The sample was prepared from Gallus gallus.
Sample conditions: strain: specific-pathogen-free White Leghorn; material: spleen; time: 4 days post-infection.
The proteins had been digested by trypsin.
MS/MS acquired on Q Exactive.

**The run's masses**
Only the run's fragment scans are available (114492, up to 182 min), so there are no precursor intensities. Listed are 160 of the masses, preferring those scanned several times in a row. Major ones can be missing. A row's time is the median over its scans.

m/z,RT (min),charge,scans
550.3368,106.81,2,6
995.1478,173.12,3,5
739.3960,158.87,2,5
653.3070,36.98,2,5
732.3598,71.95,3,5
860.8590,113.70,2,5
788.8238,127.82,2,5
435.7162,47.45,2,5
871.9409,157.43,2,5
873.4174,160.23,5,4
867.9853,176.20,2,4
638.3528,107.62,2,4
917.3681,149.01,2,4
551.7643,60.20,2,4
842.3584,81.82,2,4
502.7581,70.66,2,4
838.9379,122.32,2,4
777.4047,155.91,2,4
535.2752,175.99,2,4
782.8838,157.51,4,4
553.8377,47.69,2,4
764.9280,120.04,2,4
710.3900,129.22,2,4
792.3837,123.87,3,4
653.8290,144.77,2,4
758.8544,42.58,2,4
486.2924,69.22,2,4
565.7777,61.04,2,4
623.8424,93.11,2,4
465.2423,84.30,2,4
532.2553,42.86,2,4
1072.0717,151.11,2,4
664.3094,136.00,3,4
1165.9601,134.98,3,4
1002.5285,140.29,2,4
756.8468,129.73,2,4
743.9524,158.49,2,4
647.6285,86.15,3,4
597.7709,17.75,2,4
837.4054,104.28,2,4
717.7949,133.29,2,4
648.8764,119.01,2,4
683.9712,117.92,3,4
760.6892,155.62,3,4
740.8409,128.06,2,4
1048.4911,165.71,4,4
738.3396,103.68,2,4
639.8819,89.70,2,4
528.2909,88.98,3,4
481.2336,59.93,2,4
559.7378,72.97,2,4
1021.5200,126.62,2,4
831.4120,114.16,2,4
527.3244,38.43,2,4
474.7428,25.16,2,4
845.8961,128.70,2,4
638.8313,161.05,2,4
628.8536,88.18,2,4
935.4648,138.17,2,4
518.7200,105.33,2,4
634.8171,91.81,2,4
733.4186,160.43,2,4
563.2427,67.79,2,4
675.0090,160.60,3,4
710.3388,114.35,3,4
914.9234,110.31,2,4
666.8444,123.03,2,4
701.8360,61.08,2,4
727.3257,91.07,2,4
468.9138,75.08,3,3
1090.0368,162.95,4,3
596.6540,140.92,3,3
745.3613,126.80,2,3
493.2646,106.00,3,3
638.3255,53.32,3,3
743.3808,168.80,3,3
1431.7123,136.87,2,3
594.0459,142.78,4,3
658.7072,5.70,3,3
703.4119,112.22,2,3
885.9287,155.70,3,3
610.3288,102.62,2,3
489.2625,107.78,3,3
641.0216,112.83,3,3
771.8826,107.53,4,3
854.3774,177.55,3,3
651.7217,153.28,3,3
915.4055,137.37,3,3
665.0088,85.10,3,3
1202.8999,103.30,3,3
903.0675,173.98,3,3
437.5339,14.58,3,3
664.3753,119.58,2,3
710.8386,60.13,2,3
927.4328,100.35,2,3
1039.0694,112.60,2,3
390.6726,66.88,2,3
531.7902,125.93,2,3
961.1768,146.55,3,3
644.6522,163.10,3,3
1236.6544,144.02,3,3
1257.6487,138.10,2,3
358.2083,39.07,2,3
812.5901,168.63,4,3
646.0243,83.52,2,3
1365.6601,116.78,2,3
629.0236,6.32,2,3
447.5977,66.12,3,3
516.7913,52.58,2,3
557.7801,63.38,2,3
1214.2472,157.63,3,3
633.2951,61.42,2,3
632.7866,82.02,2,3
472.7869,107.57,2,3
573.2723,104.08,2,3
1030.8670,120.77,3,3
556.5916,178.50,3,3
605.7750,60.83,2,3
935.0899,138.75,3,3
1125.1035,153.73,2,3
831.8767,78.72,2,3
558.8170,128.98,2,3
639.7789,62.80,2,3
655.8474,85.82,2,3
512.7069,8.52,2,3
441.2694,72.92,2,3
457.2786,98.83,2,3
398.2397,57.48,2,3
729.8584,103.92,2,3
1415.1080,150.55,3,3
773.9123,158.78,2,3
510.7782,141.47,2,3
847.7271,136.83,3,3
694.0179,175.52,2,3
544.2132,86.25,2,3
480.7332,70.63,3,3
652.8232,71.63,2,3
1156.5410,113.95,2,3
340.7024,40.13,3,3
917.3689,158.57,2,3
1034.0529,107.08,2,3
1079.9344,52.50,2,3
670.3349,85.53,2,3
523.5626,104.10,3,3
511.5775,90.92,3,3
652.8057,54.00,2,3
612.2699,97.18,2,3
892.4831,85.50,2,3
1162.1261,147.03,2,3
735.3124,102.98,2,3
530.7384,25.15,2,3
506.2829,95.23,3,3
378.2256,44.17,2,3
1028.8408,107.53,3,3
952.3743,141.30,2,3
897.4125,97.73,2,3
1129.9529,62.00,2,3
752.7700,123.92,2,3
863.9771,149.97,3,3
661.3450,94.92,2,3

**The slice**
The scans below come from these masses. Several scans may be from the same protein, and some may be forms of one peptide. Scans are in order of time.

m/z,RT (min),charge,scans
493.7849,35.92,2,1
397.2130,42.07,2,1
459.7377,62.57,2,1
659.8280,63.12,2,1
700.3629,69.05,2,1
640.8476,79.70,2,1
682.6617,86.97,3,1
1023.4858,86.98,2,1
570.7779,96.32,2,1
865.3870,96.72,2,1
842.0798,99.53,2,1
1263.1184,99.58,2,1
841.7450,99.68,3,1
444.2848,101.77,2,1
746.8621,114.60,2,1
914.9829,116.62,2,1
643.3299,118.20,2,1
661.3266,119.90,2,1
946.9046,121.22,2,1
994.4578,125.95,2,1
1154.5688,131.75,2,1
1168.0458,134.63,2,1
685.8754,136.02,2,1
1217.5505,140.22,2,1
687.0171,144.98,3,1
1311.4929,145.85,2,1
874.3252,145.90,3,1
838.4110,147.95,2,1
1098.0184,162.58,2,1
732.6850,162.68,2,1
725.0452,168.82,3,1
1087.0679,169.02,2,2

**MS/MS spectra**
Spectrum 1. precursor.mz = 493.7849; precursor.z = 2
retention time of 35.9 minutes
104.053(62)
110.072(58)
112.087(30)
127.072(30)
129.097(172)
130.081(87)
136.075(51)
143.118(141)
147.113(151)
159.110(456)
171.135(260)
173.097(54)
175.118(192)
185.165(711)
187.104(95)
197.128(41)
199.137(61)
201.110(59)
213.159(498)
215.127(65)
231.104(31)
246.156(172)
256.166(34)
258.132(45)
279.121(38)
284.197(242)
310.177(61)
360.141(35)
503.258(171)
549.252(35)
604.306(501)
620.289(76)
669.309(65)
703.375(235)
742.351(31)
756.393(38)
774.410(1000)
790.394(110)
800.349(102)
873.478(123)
Best candidate: IVAVTGAEAR, probability 99%
Protein: Alanine--tRNA ligase (AARS1, A0A8V0ZSD4)
Peak annotations:
112.087,Imm-R-NH3
175.118,y1
185.165,a2
213.159,b2
246.156,y2
284.197,b3
503.258,y5
604.306,y6
703.375,y7
756.393,y8-H2O
774.410,y8
873.478,y9

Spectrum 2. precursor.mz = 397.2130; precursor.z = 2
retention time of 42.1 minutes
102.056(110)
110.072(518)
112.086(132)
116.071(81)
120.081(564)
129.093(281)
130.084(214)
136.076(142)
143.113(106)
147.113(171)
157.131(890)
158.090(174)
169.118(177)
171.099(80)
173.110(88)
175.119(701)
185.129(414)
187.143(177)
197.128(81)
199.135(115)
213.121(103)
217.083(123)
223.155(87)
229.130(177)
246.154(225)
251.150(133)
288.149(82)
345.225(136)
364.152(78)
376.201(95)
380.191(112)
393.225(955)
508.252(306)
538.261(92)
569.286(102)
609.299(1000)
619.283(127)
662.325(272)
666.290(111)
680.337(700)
Best candidate: LATDFAR, probability 99%
Protein: Alanine--tRNA ligase (AARS1, A0A8V0ZSD4)
Peak annotations:
112.086,Imm-R-NH3
120.081,Imm-F
158.090,y1-NH3
175.119,y1
185.129,b2
217.083,internal-TD
229.130,y2-NH3
246.154,y2
364.152,internal-TDF
376.201,y3-NH3
393.225,y3
508.252,y4
609.299,y5
662.325,y6-H2O
680.337,y6

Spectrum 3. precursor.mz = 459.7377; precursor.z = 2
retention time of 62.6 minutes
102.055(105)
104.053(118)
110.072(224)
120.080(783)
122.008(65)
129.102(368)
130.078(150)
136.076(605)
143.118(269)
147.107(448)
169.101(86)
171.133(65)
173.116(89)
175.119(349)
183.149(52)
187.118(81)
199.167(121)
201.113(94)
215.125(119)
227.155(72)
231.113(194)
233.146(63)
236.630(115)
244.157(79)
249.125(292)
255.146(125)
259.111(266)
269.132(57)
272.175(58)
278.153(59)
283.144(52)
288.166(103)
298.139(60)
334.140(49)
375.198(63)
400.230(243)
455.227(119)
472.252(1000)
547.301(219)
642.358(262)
Best candidate: EFGIPAER, probability 98%
Protein: Alanine--tRNA ligase (AARS1, A0A8V0ZSD4)
Peak annotations:
102.055,a1
120.080,Imm-F
175.119,y1
236.630,y4^2
249.125,a2
259.111,b2-H2O
298.139,internal-PAE
334.140,b3
375.198,y3
455.227,y4-NH3
472.252,y4
642.358,y6

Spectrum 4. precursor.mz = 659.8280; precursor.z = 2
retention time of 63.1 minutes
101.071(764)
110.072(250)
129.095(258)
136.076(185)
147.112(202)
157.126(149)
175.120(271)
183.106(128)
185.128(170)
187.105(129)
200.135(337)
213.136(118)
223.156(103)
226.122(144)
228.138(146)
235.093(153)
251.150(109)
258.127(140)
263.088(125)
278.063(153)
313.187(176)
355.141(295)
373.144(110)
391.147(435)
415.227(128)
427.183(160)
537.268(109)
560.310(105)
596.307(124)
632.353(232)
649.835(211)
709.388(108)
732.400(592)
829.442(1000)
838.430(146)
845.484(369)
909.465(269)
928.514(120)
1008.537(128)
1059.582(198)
Best candidate: LC(+45.99)QVPQETVQK, probability 98%
Protein: Alanine--tRNA ligase (AARS1, A0A8V0ZSD4)
Peak annotations:
101.071,Imm-Q
147.112,y1
235.093,a2
263.088,b2
391.147,b3
415.227,y7^2
732.400,y6
829.442,y7
928.514,y8

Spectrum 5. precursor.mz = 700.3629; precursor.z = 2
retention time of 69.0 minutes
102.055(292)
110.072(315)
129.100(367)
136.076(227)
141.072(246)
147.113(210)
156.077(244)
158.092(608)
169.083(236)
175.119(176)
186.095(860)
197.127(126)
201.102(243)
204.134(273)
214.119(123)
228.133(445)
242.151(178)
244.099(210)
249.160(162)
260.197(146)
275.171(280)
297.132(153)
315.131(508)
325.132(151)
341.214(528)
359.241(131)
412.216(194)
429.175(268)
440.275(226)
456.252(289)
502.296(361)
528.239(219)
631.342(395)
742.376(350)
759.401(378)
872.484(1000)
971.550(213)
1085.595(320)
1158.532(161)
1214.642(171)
Best candidate: NAENVLQEGGLAGK, probability 99%
Protein: Protein flightless-1 homolog (RCJMB04_5c11, Q5ZLR0)
Peak annotations:
102.055,Imm-E
147.113,y1
158.092,a2
204.134,y2
214.119,internal-NV
228.133,internal-GGL
242.151,internal-LQ
275.171,y3
315.131,b3
429.175,b4
502.296,y6
528.239,b5
631.342,y7
742.376,y8-NH3
759.401,y8
872.484,y9
971.550,y10
1085.595,y11
1214.642,y12

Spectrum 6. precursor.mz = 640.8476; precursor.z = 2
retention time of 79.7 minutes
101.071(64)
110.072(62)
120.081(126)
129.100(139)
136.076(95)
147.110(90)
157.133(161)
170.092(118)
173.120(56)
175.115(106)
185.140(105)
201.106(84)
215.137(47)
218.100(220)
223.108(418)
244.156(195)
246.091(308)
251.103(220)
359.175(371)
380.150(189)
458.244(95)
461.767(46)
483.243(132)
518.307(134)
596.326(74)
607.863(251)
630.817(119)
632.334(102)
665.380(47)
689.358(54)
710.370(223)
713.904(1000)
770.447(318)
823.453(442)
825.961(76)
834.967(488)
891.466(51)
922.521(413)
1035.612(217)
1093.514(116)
Best candidate: NMLVLNLGHNR, probability 99%
Protein: Protein flightless-1 homolog (RCJMB04_5c11, Q5ZLR0)
Peak annotations:
110.072,Imm-H
246.091,b2
359.175,b3
458.244,b4
461.767,y8^2
483.243,y4
518.307,y9^2
596.326,y5
632.334,p-NH3^2
710.370,y6
823.453,y7
922.521,y8
1035.612,y9

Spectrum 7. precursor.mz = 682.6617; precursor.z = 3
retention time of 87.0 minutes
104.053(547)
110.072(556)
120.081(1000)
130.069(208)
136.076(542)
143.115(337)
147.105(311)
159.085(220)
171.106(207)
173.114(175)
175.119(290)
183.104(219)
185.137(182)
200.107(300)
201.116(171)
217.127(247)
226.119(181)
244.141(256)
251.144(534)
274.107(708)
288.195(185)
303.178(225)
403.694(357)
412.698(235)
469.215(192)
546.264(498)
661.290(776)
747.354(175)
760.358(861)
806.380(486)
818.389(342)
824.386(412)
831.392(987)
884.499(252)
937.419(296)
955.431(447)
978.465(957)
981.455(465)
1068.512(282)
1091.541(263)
Best candidate: THSPQTATMLFAVDNEAGR, probability 99%
Protein: Alanine--tRNA ligase (AARS1, A0A8V0ZSD4)
Peak annotations:
104.053,Imm-M
110.072,Imm-H
120.081,Imm-F
175.119,y1
226.119,internal-PQ
303.178,y3
403.694,b8-H2O^2
412.698,b8^2
469.215,b9-H2O^2
546.264,y5
661.290,y6
760.358,y7
806.380,b8-H2O
824.386,b8
831.392,y8
937.419,b9-H2O
955.431,b9
978.465,y9
1068.512,b10
1091.541,y10

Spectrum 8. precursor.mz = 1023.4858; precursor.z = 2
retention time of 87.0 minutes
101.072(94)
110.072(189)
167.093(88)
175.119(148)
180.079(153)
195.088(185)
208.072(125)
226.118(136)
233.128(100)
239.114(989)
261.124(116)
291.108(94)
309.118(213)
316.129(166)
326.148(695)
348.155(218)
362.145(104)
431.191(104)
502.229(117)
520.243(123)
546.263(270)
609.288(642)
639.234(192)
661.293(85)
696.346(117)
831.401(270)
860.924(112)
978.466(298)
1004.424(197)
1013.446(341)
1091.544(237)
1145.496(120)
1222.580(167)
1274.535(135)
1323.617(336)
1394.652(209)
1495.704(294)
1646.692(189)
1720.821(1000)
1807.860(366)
The same neutral mass as scan 7, in a different charge state and at about the same time. Recurring here: that scan's y1, y5, y6, y8, y9 and y10.
Best candidate: THSPQTATMLFAVDNEAGR, probability 99%
Protein: Alanine--tRNA ligase (AARS1, A0A8V0ZSD4)
Peak annotations:
101.072,Imm-Q
110.072,Imm-H
175.119,y1
226.118,internal-PQ
239.114,b2
326.148,b3
546.263,y5
661.293,y6
831.401,y8
860.924,y16^2
978.466,y9
1091.544,y10
1222.580,y11
1323.617,y12
1394.652,y13
1495.704,y14
1720.821,y16
1807.860,y17

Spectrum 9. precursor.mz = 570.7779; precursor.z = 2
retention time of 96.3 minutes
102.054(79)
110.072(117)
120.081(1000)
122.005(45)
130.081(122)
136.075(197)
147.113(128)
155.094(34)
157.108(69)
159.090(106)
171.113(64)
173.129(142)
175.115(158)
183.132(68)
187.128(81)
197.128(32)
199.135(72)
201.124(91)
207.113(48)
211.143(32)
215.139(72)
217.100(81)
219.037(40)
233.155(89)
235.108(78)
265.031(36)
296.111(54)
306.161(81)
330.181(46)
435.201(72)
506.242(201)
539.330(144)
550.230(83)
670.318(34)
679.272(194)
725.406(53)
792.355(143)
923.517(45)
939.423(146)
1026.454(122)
Best candidate: LSFLEDEMR at M+1, probability 99%
Protein: Secretogranin II (SCG2, A0A8V1A6X0)
Peak annotations:
102.054,Imm-E
120.081,Imm-F
157.108,y1-H2O
173.129,a2
175.115,y1
201.124,b2
207.113,internal-SF-CO
235.108,internal-SF
306.161,y2
330.181,b3-H2O
435.201,y3
550.230,y4
679.272,y5
792.355,y6
939.423,y7
1026.454,y8

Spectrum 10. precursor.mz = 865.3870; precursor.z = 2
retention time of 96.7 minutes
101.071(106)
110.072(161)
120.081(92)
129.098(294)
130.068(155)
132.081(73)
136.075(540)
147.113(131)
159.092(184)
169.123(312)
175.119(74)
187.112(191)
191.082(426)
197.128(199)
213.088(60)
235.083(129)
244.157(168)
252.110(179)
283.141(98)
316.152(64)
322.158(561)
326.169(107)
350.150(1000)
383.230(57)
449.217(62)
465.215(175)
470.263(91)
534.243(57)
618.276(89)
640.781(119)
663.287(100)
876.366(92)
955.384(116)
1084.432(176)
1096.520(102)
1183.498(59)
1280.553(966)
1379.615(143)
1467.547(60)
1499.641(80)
Best candidate: YWVPVEYEEEEEK at M+1, probability 99%
Protein: Protein flightless-1 homolog (RCJMB04_5c11, Q5ZLR0)
Peak annotations:
136.075,Imm-Y
147.113,y1
159.092,Imm-W
197.128,internal-VP
322.158,a2
326.169,internal-PVE
350.150,b2
449.217,b3
534.243,y4
618.276,internal-PVEYE
640.781,y10^2
663.287,y5
955.384,y7
1084.432,y8
1183.498,y9
1280.553,y10
1379.615,y11

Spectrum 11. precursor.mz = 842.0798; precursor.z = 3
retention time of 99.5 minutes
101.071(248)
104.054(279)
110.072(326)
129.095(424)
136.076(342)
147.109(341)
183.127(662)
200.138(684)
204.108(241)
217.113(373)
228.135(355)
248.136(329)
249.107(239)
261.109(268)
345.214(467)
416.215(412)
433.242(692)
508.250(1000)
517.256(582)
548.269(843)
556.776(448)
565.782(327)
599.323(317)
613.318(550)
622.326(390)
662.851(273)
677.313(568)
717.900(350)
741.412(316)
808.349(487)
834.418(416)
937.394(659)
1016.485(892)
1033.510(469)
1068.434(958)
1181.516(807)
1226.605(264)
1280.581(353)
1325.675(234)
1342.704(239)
Best candidate: QVIESHPNQPLVIMEMEN(+0.98)GASAK at M+1, probability 70%
Protein: Alanine--tRNA ligase (AARS1, A0A8V0ZSD4), if the peptide is right
Peak annotations:
101.071,a1
104.054,Imm-M
110.072,Imm-H
200.138,a2
228.135,b2
416.215,y5-NH3
433.242,y5
508.250,b9-H2O^2
517.256,b9^2
548.269,y6
556.776,b10-H2O^2
565.782,b10^2
613.318,b11-H2O^2
622.326,b11^2
662.851,b12-H2O^2
677.313,y7
808.349,y8
937.394,y9
1016.485,b9-NH3
1033.510,b9
1068.434,y10
1181.516,y11
1226.605,b11-NH3
1280.581,y12
1325.675,b12-NH3
1342.704,b12

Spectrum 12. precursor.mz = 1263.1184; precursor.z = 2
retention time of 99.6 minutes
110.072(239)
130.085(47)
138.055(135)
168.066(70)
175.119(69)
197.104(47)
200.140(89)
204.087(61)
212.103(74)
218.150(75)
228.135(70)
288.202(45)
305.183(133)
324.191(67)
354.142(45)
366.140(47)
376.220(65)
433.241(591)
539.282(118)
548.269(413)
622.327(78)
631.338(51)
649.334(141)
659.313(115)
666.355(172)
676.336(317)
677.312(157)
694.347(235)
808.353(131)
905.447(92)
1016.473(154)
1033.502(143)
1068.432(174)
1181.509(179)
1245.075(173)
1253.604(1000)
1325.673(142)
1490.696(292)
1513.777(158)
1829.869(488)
Best candidate: QVIESHPNQPLVIMEMEN(+0.98)GASAK at M+2, probability 90%
Protein: Alanine--tRNA ligase (AARS1, A0A8V0ZSD4)
Peak annotations:
110.072,Imm-H
130.085,y1-NH3
200.140,a2
212.103,internal-PN
218.150,y2
228.135,b2
305.183,y3
324.191,b3-NH3
354.142,internal-ESH
376.220,y4
433.241,y5
539.282,b5-H2O
548.269,y6
622.327,b11^2
666.355,a6
676.336,b6-H2O
677.312,y7
694.347,b6
808.353,y8
905.447,b8
1016.473,b9-NH3
1033.502,b9
1068.432,y10
1181.509,y11
1253.604,p-NH3^2
1325.673,b12-NH3
1829.869,y17

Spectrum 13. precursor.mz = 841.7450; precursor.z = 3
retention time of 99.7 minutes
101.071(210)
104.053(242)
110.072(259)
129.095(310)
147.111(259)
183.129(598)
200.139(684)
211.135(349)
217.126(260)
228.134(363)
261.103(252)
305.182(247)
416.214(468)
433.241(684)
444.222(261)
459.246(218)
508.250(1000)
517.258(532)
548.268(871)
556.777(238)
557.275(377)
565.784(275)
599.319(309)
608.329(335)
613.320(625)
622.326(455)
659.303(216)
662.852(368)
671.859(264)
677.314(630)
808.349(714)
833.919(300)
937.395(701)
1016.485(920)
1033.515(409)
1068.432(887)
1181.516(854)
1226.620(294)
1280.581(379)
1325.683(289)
Best candidate: QVIESHPNQPLVIMEMEN(+0.98)GASAK, probability 99%
Protein: Alanine--tRNA ligase (AARS1, A0A8V0ZSD4)
Peak annotations:
101.071,a1
104.053,Imm-M
110.072,Imm-H
147.111,y1
200.139,a2
217.126,y5^2
228.134,b2
305.182,y3
416.214,y5-NH3
433.241,y5
444.222,b8-H2O^2
508.250,b9-H2O^2
517.258,b9^2
548.268,y6
556.777,b10-H2O^2
557.275,b10-NH3^2
565.784,b10^2
613.320,b11-H2O^2
622.326,b11^2
659.303,y7-H2O
662.852,b12-H2O^2
671.859,b12^2
677.314,y7
808.349,y8
937.395,y9
1016.485,b9-NH3
1033.515,b9
1068.432,y10
1181.516,y11
1226.620,b11-NH3
1280.581,y12
1325.683,b12-NH3

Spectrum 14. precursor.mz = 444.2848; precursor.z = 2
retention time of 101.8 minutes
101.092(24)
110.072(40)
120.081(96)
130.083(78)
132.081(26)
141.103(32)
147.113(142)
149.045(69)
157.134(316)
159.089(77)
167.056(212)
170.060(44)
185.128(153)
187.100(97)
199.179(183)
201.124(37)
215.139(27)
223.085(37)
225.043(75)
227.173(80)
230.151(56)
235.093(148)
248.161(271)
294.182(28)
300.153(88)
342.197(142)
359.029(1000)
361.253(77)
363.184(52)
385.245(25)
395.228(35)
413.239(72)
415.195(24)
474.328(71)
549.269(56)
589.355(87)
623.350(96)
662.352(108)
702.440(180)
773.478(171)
Best candidate: LALDLLTK at M+1, probability 99%
Protein: Alanine--tRNA ligase (AARS1, A0A8V0ZSD4)
Peak annotations:
147.113,y1
157.134,a2
185.128,b2
230.151,y2-H2O
248.161,y2
300.153,internal-ALD
385.245,a4
395.228,b4-H2O
413.239,b4
474.328,y4
589.355,y5
702.440,y6
773.478,y7

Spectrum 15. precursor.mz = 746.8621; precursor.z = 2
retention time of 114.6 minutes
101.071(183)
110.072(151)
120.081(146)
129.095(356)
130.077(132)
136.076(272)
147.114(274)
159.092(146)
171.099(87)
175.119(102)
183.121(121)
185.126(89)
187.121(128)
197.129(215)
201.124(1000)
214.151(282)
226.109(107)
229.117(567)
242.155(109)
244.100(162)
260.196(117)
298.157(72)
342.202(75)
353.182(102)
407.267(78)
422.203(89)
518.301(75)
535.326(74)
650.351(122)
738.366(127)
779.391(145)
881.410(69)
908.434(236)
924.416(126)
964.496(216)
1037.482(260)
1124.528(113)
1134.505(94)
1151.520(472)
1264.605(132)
Best candidate: DIINEEEDQFLK, probability 99%
Protein: Alanine--tRNA ligase (AARS1, A0A8V0ZSD4)
Peak annotations:
101.071,Imm-Q
120.081,Imm-F
147.114,y1
201.124,a2
229.117,b2
260.196,y2
342.202,b3
407.267,y3
518.301,y4-NH3
535.326,y4
650.351,y5
779.391,y6
908.434,y7
1037.482,y8
1134.505,y9-NH3
1151.520,y9
1264.605,y10

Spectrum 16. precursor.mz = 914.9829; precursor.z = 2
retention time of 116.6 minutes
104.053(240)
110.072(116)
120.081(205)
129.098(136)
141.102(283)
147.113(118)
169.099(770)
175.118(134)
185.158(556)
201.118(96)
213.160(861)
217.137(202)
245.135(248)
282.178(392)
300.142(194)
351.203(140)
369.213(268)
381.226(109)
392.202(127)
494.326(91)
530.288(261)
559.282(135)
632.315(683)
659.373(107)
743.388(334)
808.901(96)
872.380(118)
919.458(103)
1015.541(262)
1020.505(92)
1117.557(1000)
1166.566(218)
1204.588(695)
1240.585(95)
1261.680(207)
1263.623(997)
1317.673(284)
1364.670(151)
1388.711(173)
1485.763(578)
Best candidate: VLMPALSPTMEEGNIVK, probability 99%
Protein: Dihydrolipoamide acetyltransferase component of pyruvate dehydrogenase complex (RCJMB04_17g4, Q5F3G9)
Peak annotations:
104.053,Imm-M
141.102,internal-PA-CO
147.113,y1
169.099,internal-PA
213.160,b2
369.213,internal-PALS
559.282,y10^2
659.373,y6
743.388,y14^2
808.901,y15^2
919.458,y8
1020.505,y9
1117.557,y10
1204.588,y11
1317.673,y12
1388.711,y13
1485.763,y14

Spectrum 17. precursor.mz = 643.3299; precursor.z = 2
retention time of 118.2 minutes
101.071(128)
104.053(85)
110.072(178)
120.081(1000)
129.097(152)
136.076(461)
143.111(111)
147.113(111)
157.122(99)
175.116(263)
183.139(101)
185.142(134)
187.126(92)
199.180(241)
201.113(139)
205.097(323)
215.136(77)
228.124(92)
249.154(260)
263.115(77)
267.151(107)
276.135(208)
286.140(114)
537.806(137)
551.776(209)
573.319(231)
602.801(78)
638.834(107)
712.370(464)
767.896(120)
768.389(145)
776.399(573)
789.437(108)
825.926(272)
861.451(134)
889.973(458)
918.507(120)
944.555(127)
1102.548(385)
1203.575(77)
Best candidate: not identified

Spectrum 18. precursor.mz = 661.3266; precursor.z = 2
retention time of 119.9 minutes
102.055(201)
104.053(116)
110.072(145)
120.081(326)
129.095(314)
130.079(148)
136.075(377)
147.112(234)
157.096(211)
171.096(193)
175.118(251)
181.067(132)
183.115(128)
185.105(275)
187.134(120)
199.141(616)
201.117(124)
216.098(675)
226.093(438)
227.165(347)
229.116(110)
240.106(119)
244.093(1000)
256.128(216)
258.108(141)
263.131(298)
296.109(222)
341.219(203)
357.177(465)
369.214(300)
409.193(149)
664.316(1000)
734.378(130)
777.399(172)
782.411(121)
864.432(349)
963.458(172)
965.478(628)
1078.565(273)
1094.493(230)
Best candidate: NELTSLPSAIC(+45.99)K, probability 99%
Protein: Protein flightless-1 homolog (RCJMB04_5c11, Q5ZLR0)
Peak annotations:
102.055,Imm-E
147.112,y1
216.098,a2
244.093,b2
256.128,internal-PSA
296.109,y2
357.177,b3
369.214,internal-LPSA
409.193,y3
664.316,y6
777.399,y7
864.432,y8
965.478,y9
1078.565,y10

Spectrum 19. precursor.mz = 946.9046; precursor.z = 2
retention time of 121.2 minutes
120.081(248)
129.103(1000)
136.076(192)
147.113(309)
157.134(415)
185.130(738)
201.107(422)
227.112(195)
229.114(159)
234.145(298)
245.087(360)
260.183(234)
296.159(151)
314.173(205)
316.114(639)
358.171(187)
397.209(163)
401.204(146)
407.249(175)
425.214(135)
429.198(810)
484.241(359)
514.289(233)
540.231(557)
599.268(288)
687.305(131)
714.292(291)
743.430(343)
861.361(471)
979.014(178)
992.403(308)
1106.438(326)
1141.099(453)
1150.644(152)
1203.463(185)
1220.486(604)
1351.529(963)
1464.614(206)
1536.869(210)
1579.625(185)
Best candidate: LAEDIMNNMFDDSYSK, probability 99%
Protein: Protein flightless-1 homolog (RCJMB04_5c11, Q5ZLR0)
Peak annotations:
120.081,Imm-F
129.103,y1-H2O
136.076,Imm-Y
147.113,y1
157.134,a2
185.130,b2
234.145,y2
296.159,b3-H2O
314.173,b3
316.114,internal-AED
397.209,y3
401.204,a4
429.198,b4
484.241,y4
599.268,y5
714.292,y6
861.361,y7
992.403,y8
1106.438,y9
1203.463,y10-NH3
1220.486,y10
1351.529,y11
1464.614,y12

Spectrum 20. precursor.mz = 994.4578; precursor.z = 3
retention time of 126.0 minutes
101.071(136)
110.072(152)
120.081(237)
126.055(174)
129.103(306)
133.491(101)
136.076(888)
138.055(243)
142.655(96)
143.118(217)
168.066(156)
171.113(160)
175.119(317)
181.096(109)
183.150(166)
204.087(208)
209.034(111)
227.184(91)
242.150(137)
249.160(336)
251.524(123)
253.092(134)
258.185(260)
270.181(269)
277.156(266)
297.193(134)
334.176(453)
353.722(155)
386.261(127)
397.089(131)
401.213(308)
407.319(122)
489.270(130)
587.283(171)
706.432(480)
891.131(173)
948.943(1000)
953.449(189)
Best candidate: LYGLSSDNSFPAGVTDDYEAYKWPER at M+1, probability 50%; else LYGLSSDN(+0.98)SFPAGVTDDYEAYKWPER, probability 5%
The extra dalton could be deamidation or an isotope peak.
Protein: Secretogranin II (SCG2, A0A8V1A6X0), if the peptide is right
Peak annotations for the first candidate:
120.081,Imm-F
136.076,Imm-Y
143.118,internal-GL-CO
171.113,internal-GL
175.119,y1
249.160,a2
277.156,b2
334.176,b3
401.213,y3
948.943,y16^2

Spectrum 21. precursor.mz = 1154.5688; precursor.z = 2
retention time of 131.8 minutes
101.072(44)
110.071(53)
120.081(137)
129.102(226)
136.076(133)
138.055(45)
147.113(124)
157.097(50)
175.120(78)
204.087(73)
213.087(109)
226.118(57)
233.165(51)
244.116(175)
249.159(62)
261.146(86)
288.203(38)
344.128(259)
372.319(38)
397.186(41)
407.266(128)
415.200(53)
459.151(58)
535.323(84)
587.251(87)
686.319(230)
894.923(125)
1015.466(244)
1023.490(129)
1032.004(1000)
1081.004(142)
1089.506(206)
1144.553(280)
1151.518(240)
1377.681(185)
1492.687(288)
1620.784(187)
Best candidate: KDPDMVKDIINEEEDQFLK at M+2, probability 99%
Protein: Alanine--tRNA ligase (AARS1, A0A8V0ZSD4)
Peak annotations:
101.072,Imm-Q
120.081,Imm-F
129.102,y1-H2O
147.113,y1
213.087,internal-DP
226.118,b2-H2O
344.128,internal-PDM
407.266,y3
459.151,internal-DPDM
535.323,y4
587.251,b5
686.319,b6
1015.466,b17-NH3^2
1023.490,y17-NH3^2
1032.004,y17^2
1081.004,y18-NH3^2
1089.506,y18^2
1144.553,p-H2O^2
1151.518,y9
1377.681,y11
1492.687,y12
1620.784,y13

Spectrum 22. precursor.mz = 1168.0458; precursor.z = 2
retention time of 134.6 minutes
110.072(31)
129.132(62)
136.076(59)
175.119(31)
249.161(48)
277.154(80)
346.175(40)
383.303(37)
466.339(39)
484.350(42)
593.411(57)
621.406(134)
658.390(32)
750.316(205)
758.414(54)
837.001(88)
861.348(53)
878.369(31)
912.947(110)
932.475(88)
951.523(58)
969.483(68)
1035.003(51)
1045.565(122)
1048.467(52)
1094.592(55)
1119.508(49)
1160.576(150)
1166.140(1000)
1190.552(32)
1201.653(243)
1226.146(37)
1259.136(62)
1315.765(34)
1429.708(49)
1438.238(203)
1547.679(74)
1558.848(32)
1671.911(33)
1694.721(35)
Best candidate: LYVTYFGGNEAAGLQPDLEC(+45.99)K at M+1, probability 90%
Protein: Alanine--tRNA ligase (AARS1, A0A8V0ZSD4)
Peak annotations:
136.076,Imm-Y
249.161,a2
277.154,b2
750.316,y6
861.348,y7-NH3
878.369,y7
1048.467,y9
1119.508,y10
1190.552,y11
1547.679,y15
1694.721,y16

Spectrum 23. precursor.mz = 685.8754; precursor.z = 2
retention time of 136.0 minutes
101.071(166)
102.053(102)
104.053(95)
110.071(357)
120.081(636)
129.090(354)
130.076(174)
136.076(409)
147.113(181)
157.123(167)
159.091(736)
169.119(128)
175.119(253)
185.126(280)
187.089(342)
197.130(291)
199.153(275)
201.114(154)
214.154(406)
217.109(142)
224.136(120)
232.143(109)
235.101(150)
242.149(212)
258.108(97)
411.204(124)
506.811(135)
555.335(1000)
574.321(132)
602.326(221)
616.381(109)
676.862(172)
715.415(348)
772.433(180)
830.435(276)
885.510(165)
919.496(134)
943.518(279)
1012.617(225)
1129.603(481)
Best candidate: QIWLDLGLAEGR, probability 99%
Protein: Alanine--tRNA ligase (AARS1, A0A8V0ZSD4)
Peak annotations:
101.071,a1
159.091,Imm-W
175.119,y1
214.154,a2
224.136,b2-H2O
232.143,y2
242.149,b2
258.108,internal-AEG
411.204,b3-NH3
602.326,y6
676.862,p-H2O^2
715.415,y7
830.435,y8
943.518,y9
1129.603,y10

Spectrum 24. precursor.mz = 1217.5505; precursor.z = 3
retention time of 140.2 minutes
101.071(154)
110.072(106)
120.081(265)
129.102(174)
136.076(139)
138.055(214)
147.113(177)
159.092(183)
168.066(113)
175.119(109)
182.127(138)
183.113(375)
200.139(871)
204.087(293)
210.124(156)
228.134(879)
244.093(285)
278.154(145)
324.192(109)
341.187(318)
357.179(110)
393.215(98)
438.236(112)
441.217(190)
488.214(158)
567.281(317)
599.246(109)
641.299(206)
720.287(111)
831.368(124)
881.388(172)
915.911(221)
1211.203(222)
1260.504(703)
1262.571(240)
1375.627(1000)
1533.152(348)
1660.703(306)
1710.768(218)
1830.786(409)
Best candidate: QVINEGEEPENFFWVGIGSQKPYDEDAEYMK at M+2, probability 45%; else QVIN(+0.98)EGEEPENFFWVGIGSQKPYDEDAEYMK at M+1, probability 40%
The extra dalton could be deamidation or an isotope peak.
Protein: Protein flightless-1 homolog (RCJMB04_5c11, Q5ZLR0)
Peak annotations for the first candidate:
101.071,a1
120.081,Imm-F
129.102,y1-H2O
136.076,Imm-Y
147.113,y1
159.092,Imm-W
200.139,a2
210.124,b2-H2O
228.134,b2
244.093,internal-NE
278.154,y2
324.192,b3-NH3
357.179,internal-INE
438.236,b4-NH3
441.217,y3
488.214,internal-PENF
567.281,b5-NH3
641.299,y5
881.388,b8-H2O
915.911,y16^2
1211.203,p-NH3^3
1260.504,y10
1262.571,y21^2
1375.627,y23^2
1533.152,y26^2
1660.703,y14
1830.786,y16

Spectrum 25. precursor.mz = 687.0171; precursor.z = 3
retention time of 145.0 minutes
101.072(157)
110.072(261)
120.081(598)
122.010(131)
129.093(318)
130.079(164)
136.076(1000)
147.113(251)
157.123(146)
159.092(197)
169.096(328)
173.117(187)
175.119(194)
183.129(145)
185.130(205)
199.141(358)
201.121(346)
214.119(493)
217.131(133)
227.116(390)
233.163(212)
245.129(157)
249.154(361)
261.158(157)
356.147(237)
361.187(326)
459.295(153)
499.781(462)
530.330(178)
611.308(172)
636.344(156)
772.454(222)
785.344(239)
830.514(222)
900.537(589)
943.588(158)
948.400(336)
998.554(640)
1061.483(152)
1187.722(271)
Best candidate: LNHTGLC(+45.99)YLPEELAALQK, probability 90%
Protein: Protein flightless-1 homolog (RCJMB04_5c11, Q5ZLR0)
Peak annotations:
101.072,Imm-Q
110.072,Imm-H
136.076,Imm-Y
147.113,y1
356.147,internal-PEE
459.295,y4
499.781,y9^2
530.330,y5
611.308,y16^3
636.344,b6
772.454,y7
785.344,b7
948.400,b8
998.554,y9
1061.483,b9

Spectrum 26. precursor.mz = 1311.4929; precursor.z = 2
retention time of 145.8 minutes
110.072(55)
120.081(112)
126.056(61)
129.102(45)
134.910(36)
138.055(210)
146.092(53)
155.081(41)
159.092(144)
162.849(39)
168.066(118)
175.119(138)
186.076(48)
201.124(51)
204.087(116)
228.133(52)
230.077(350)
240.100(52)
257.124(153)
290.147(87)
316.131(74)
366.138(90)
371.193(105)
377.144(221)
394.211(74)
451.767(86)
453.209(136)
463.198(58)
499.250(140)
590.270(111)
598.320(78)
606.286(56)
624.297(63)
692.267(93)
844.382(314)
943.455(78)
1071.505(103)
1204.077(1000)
Best candidate: DNFWEMGDTGPC(+45.99)GPC(+45.99)SEIHYDR at M+1, probability 90%
Protein: Alanine--tRNA ligase (AARS1, A0A8V0ZSD4)
Peak annotations:
110.072,Imm-H
120.081,Imm-F
159.092,Imm-W
175.119,y1
230.077,b2
290.147,y2
377.144,b3
453.209,y3
463.198,internal-FWE
590.270,y4
692.267,b5

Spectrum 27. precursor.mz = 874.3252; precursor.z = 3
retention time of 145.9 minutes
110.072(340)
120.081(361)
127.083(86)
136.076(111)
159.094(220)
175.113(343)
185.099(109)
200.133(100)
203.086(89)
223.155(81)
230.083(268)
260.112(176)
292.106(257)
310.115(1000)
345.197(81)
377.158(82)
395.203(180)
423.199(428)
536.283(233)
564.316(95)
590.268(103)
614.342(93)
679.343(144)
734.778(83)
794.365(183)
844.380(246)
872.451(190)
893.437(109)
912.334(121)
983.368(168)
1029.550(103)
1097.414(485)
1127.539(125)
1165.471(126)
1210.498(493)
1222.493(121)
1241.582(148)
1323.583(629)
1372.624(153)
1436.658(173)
Best candidate: DNFWEMGDTGPC(+45.99)GPC(+45.99)SEIHYDR, probability 60%
Protein: Alanine--tRNA ligase (AARS1, A0A8V0ZSD4), if the peptide is right
Peak annotations:
110.072,Imm-H
120.081,Imm-F
136.076,Imm-Y
159.094,Imm-W
590.268,y4
734.778,y12^2
1165.471,y9
1222.493,y10

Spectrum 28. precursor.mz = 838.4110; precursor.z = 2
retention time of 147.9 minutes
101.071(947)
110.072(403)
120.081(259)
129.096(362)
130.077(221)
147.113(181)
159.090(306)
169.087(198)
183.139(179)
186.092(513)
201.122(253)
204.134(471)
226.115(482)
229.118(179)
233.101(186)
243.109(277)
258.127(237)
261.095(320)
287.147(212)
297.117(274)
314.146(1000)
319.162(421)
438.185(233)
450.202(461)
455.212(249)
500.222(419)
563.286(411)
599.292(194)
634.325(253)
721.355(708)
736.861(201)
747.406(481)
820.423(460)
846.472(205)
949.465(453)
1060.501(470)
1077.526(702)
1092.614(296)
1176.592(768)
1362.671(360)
Best candidate: ANQWVQEVSALMDGK, probability 99%
Protein: Alanine--tRNA ligase (AARS1, A0A8V0ZSD4)
Peak annotations:
101.071,Imm-Q
147.113,y1
159.090,Imm-W
201.122,internal-EV-CO
204.134,y2
229.118,internal-EV
243.109,internal-NQ
297.117,b3-NH3
314.146,b3
319.162,y3
450.202,y4
500.222,b4
563.286,y5
599.292,b5
634.325,y6
721.355,y7
736.861,y13-H2O^2
820.423,y8
949.465,y9
1060.501,y10-NH3
1077.526,y10
1176.592,y11
1362.671,y12

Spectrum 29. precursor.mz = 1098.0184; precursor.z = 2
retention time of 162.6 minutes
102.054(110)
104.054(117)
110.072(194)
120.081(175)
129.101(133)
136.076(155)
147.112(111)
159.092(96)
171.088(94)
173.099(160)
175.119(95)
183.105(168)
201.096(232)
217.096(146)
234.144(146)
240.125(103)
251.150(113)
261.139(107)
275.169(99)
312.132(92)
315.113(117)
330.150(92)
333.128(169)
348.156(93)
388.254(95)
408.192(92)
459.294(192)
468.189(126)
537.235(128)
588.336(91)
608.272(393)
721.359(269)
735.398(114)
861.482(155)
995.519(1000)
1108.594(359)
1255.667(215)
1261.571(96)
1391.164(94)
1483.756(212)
Best candidate: MSNYDTDLFLPYFEAIQK, probability 99%
Protein: Alanine--tRNA ligase (AARS1, A0A8V0ZSD4)
Peak annotations:
102.054,Imm-E
104.054,Imm-M
120.081,Imm-F
129.101,y1-H2O
136.076,Imm-Y
147.112,y1
275.169,y2
315.113,b3-H2O
333.128,b3
348.156,internal-FEA
388.254,y3
408.192,internal-PYF
459.294,y4
537.235,internal-PYFE
588.336,y5
608.272,internal-PYFEA
721.359,internal-PYFEAI
735.398,y6
995.519,y8
1108.594,y9
1255.667,y10
1483.756,y12

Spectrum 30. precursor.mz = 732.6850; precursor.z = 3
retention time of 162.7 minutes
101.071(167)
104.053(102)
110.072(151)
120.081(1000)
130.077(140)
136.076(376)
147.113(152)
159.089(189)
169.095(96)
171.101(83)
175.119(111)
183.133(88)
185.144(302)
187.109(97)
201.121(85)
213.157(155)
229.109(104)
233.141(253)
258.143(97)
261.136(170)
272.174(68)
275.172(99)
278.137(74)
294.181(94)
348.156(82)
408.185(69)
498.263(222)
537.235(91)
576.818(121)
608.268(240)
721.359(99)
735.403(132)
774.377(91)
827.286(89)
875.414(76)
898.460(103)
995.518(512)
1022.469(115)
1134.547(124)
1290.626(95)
Best candidate: MSNYDTDLFLPYFEAIQK at M+1, probability 90%
Protein: Alanine--tRNA ligase (AARS1, A0A8V0ZSD4)
Peak annotations:
101.071,Imm-Q
104.053,Imm-M
120.081,Imm-F
136.076,Imm-Y
147.113,y1
258.143,y2-NH3
275.172,y2
348.156,internal-FEA
498.263,y8^2
537.235,internal-PYFE
608.268,internal-PYFEA
721.359,internal-PYFEAI
735.403,y6
827.286,b7
898.460,y7
995.518,y8

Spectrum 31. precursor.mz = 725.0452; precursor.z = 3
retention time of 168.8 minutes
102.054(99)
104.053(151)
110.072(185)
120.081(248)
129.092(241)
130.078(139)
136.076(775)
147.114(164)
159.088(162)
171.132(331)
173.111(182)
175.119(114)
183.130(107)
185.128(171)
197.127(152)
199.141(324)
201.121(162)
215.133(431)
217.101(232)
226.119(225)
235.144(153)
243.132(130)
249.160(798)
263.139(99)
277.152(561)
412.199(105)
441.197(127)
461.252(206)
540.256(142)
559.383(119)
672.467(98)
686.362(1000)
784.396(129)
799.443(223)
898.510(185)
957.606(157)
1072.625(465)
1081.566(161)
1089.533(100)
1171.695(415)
Best candidate: EITDLSEMLATAVIPQWQK, probability 90%
Protein: Alanine--tRNA ligase (AARS1, A0A8V0ZSD4)
Peak annotations:
102.054,a1
104.053,Imm-M
147.114,y1
243.132,b2
412.199,internal-PQW
441.197,b4-H2O
461.252,y3
540.256,internal-PQWQ
686.362,y5
799.443,y6
898.510,y7
Likely also present: IYVDDGLISLLVK, charge 2, m/z 724.42; its peaks: b2 277.152, y5 559.383, y6 672.467, y10 1072.625, y11 1171.695

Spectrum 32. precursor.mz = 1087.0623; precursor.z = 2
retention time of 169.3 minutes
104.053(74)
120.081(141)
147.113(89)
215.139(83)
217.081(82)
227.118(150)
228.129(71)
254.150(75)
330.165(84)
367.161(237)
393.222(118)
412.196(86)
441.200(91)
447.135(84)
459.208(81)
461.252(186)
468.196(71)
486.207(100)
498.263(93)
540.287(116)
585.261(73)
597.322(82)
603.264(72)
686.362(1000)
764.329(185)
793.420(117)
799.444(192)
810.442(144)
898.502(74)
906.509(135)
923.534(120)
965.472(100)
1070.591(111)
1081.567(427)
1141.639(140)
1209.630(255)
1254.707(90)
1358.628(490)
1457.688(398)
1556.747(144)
Same neutral mass as scan 31, at another charge and at about the same time. Recurring here: scan 31's y1, y3, y5, y6 and y7.
Best candidate: EITDLSEMLATAVIPQWQK, probability 99%
Protein: Alanine--tRNA ligase (AARS1, A0A8V0ZSD4)
Peak annotations:
104.053,Imm-M
147.113,y1
215.139,a2
330.165,internal-ITD
412.196,internal-PQW
441.200,b4-H2O
459.208,b4
461.252,y3
686.362,y5
799.444,y6
898.502,y7
1070.591,y9
1141.639,y10
1254.707,y11

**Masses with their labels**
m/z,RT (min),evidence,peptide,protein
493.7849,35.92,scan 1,IVAVTGAEAR,AARS1
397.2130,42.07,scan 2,LATDFAR,AARS1
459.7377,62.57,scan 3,EFGIPAER,AARS1
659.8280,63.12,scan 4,LC(+45.99)QVPQETVQK,AARS1
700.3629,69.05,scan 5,NAENVLQEGGLAGK,Protein flightless-1 homolog (Q5ZLR0)
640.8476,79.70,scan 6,NMLVLNLGHNR,Protein flightless-1 homolog (Q5ZLR0)
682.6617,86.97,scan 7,THSPQTATMLFAVDNEAGR,AARS1
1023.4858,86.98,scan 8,THSPQTATMLFAVDNEAGR,AARS1
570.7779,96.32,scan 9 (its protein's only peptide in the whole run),LSFLEDEMR at M+1,SCG2 (rests on one peptide)
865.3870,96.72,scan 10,YWVPVEYEEEEEK at M+1,Protein flightless-1 homolog (Q5ZLR0)
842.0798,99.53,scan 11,QVIESHPNQPLVIMEMEN(+0.98)GASAK at M+1 (uncertain),"AARS1, if the peptide is right"
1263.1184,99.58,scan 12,QVIESHPNQPLVIMEMEN(+0.98)GASAK at M+2,AARS1
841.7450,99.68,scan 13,QVIESHPNQPLVIMEMEN(+0.98)GASAK,AARS1
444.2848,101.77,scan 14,LALDLLTK at M+1,AARS1
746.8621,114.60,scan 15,DIINEEEDQFLK,AARS1
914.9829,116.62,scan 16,VLMPALSPTMEEGNIVK,Dihydrolipoamide acetyltransferase component of pyruvate dehydrogenase complex (Q5F3G9)
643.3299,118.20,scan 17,unknown,-
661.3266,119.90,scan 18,NELTSLPSAIC(+45.99)K,Protein flightless-1 homolog (Q5ZLR0)
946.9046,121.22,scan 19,LAEDIMNNMFDDSYSK,Protein flightless-1 homolog (Q5ZLR0)
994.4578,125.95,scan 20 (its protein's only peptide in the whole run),LYGLSSDNSFPAGVTDDYEAYKWPER at M+1 (uncertain),"SCG2, if the peptide is right (rests on one peptide)"
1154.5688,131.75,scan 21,KDPDMVKDIINEEEDQFLK at M+2,AARS1
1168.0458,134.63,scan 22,LYVTYFGGNEAAGLQPDLEC(+45.99)K at M+1,AARS1
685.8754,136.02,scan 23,QIWLDLGLAEGR,AARS1
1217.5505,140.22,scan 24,QVINEGEEPENFFWVGIGSQKPYDEDAEYMK at M+2 (uncertain),Protein flightless-1 homolog (Q5ZLR0)
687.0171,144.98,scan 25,LNHTGLC(+45.99)YLPEELAALQK,Protein flightless-1 homolog (Q5ZLR0)
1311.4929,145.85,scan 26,DNFWEMGDTGPC(+45.99)GPC(+45.99)SEIHYDR at M+1,AARS1
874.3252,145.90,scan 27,DNFWEMGDTGPC(+45.99)GPC(+45.99)SEIHYDR (uncertain),"AARS1, if the peptide is right"
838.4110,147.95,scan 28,ANQWVQEVSALMDGK,AARS1
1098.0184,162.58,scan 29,MSNYDTDLFLPYFEAIQK,AARS1
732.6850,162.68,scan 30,MSNYDTDLFLPYFEAIQK at M+1,AARS1
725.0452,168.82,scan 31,EITDLSEMLATAVIPQWQK,AARS1
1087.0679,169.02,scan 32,EITDLSEMLATAVIPQWQK,AARS1

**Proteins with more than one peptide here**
- Scans 1, 2, 3, 4, 7, 8, 12, 13, 14, 15, 21, 22, 23, 26, 28, 29, 30, 31 and 32: 15 peptides of Alanine--tRNA ligase (AARS1, A0A8V0ZSD4). These scans cover residues 117-165, 173-194, 255-272, 366-384, 800-809, 842-860, 895-917, 928-946, 950-960, 964-978 and 1002-1008 of its 1016 residues. Scans 11 and 27 may belong here too.
- Scans 5, 6, 10, 18, 19, 24 and 25: 7 peptides of Protein flightless-1 homolog (RCJMB04_5c11, Q5ZLR0). These scans cover residues 40-57, 128-138, 279-290, 848-861, 939-951 and 1112-1158 of its 1265 residues.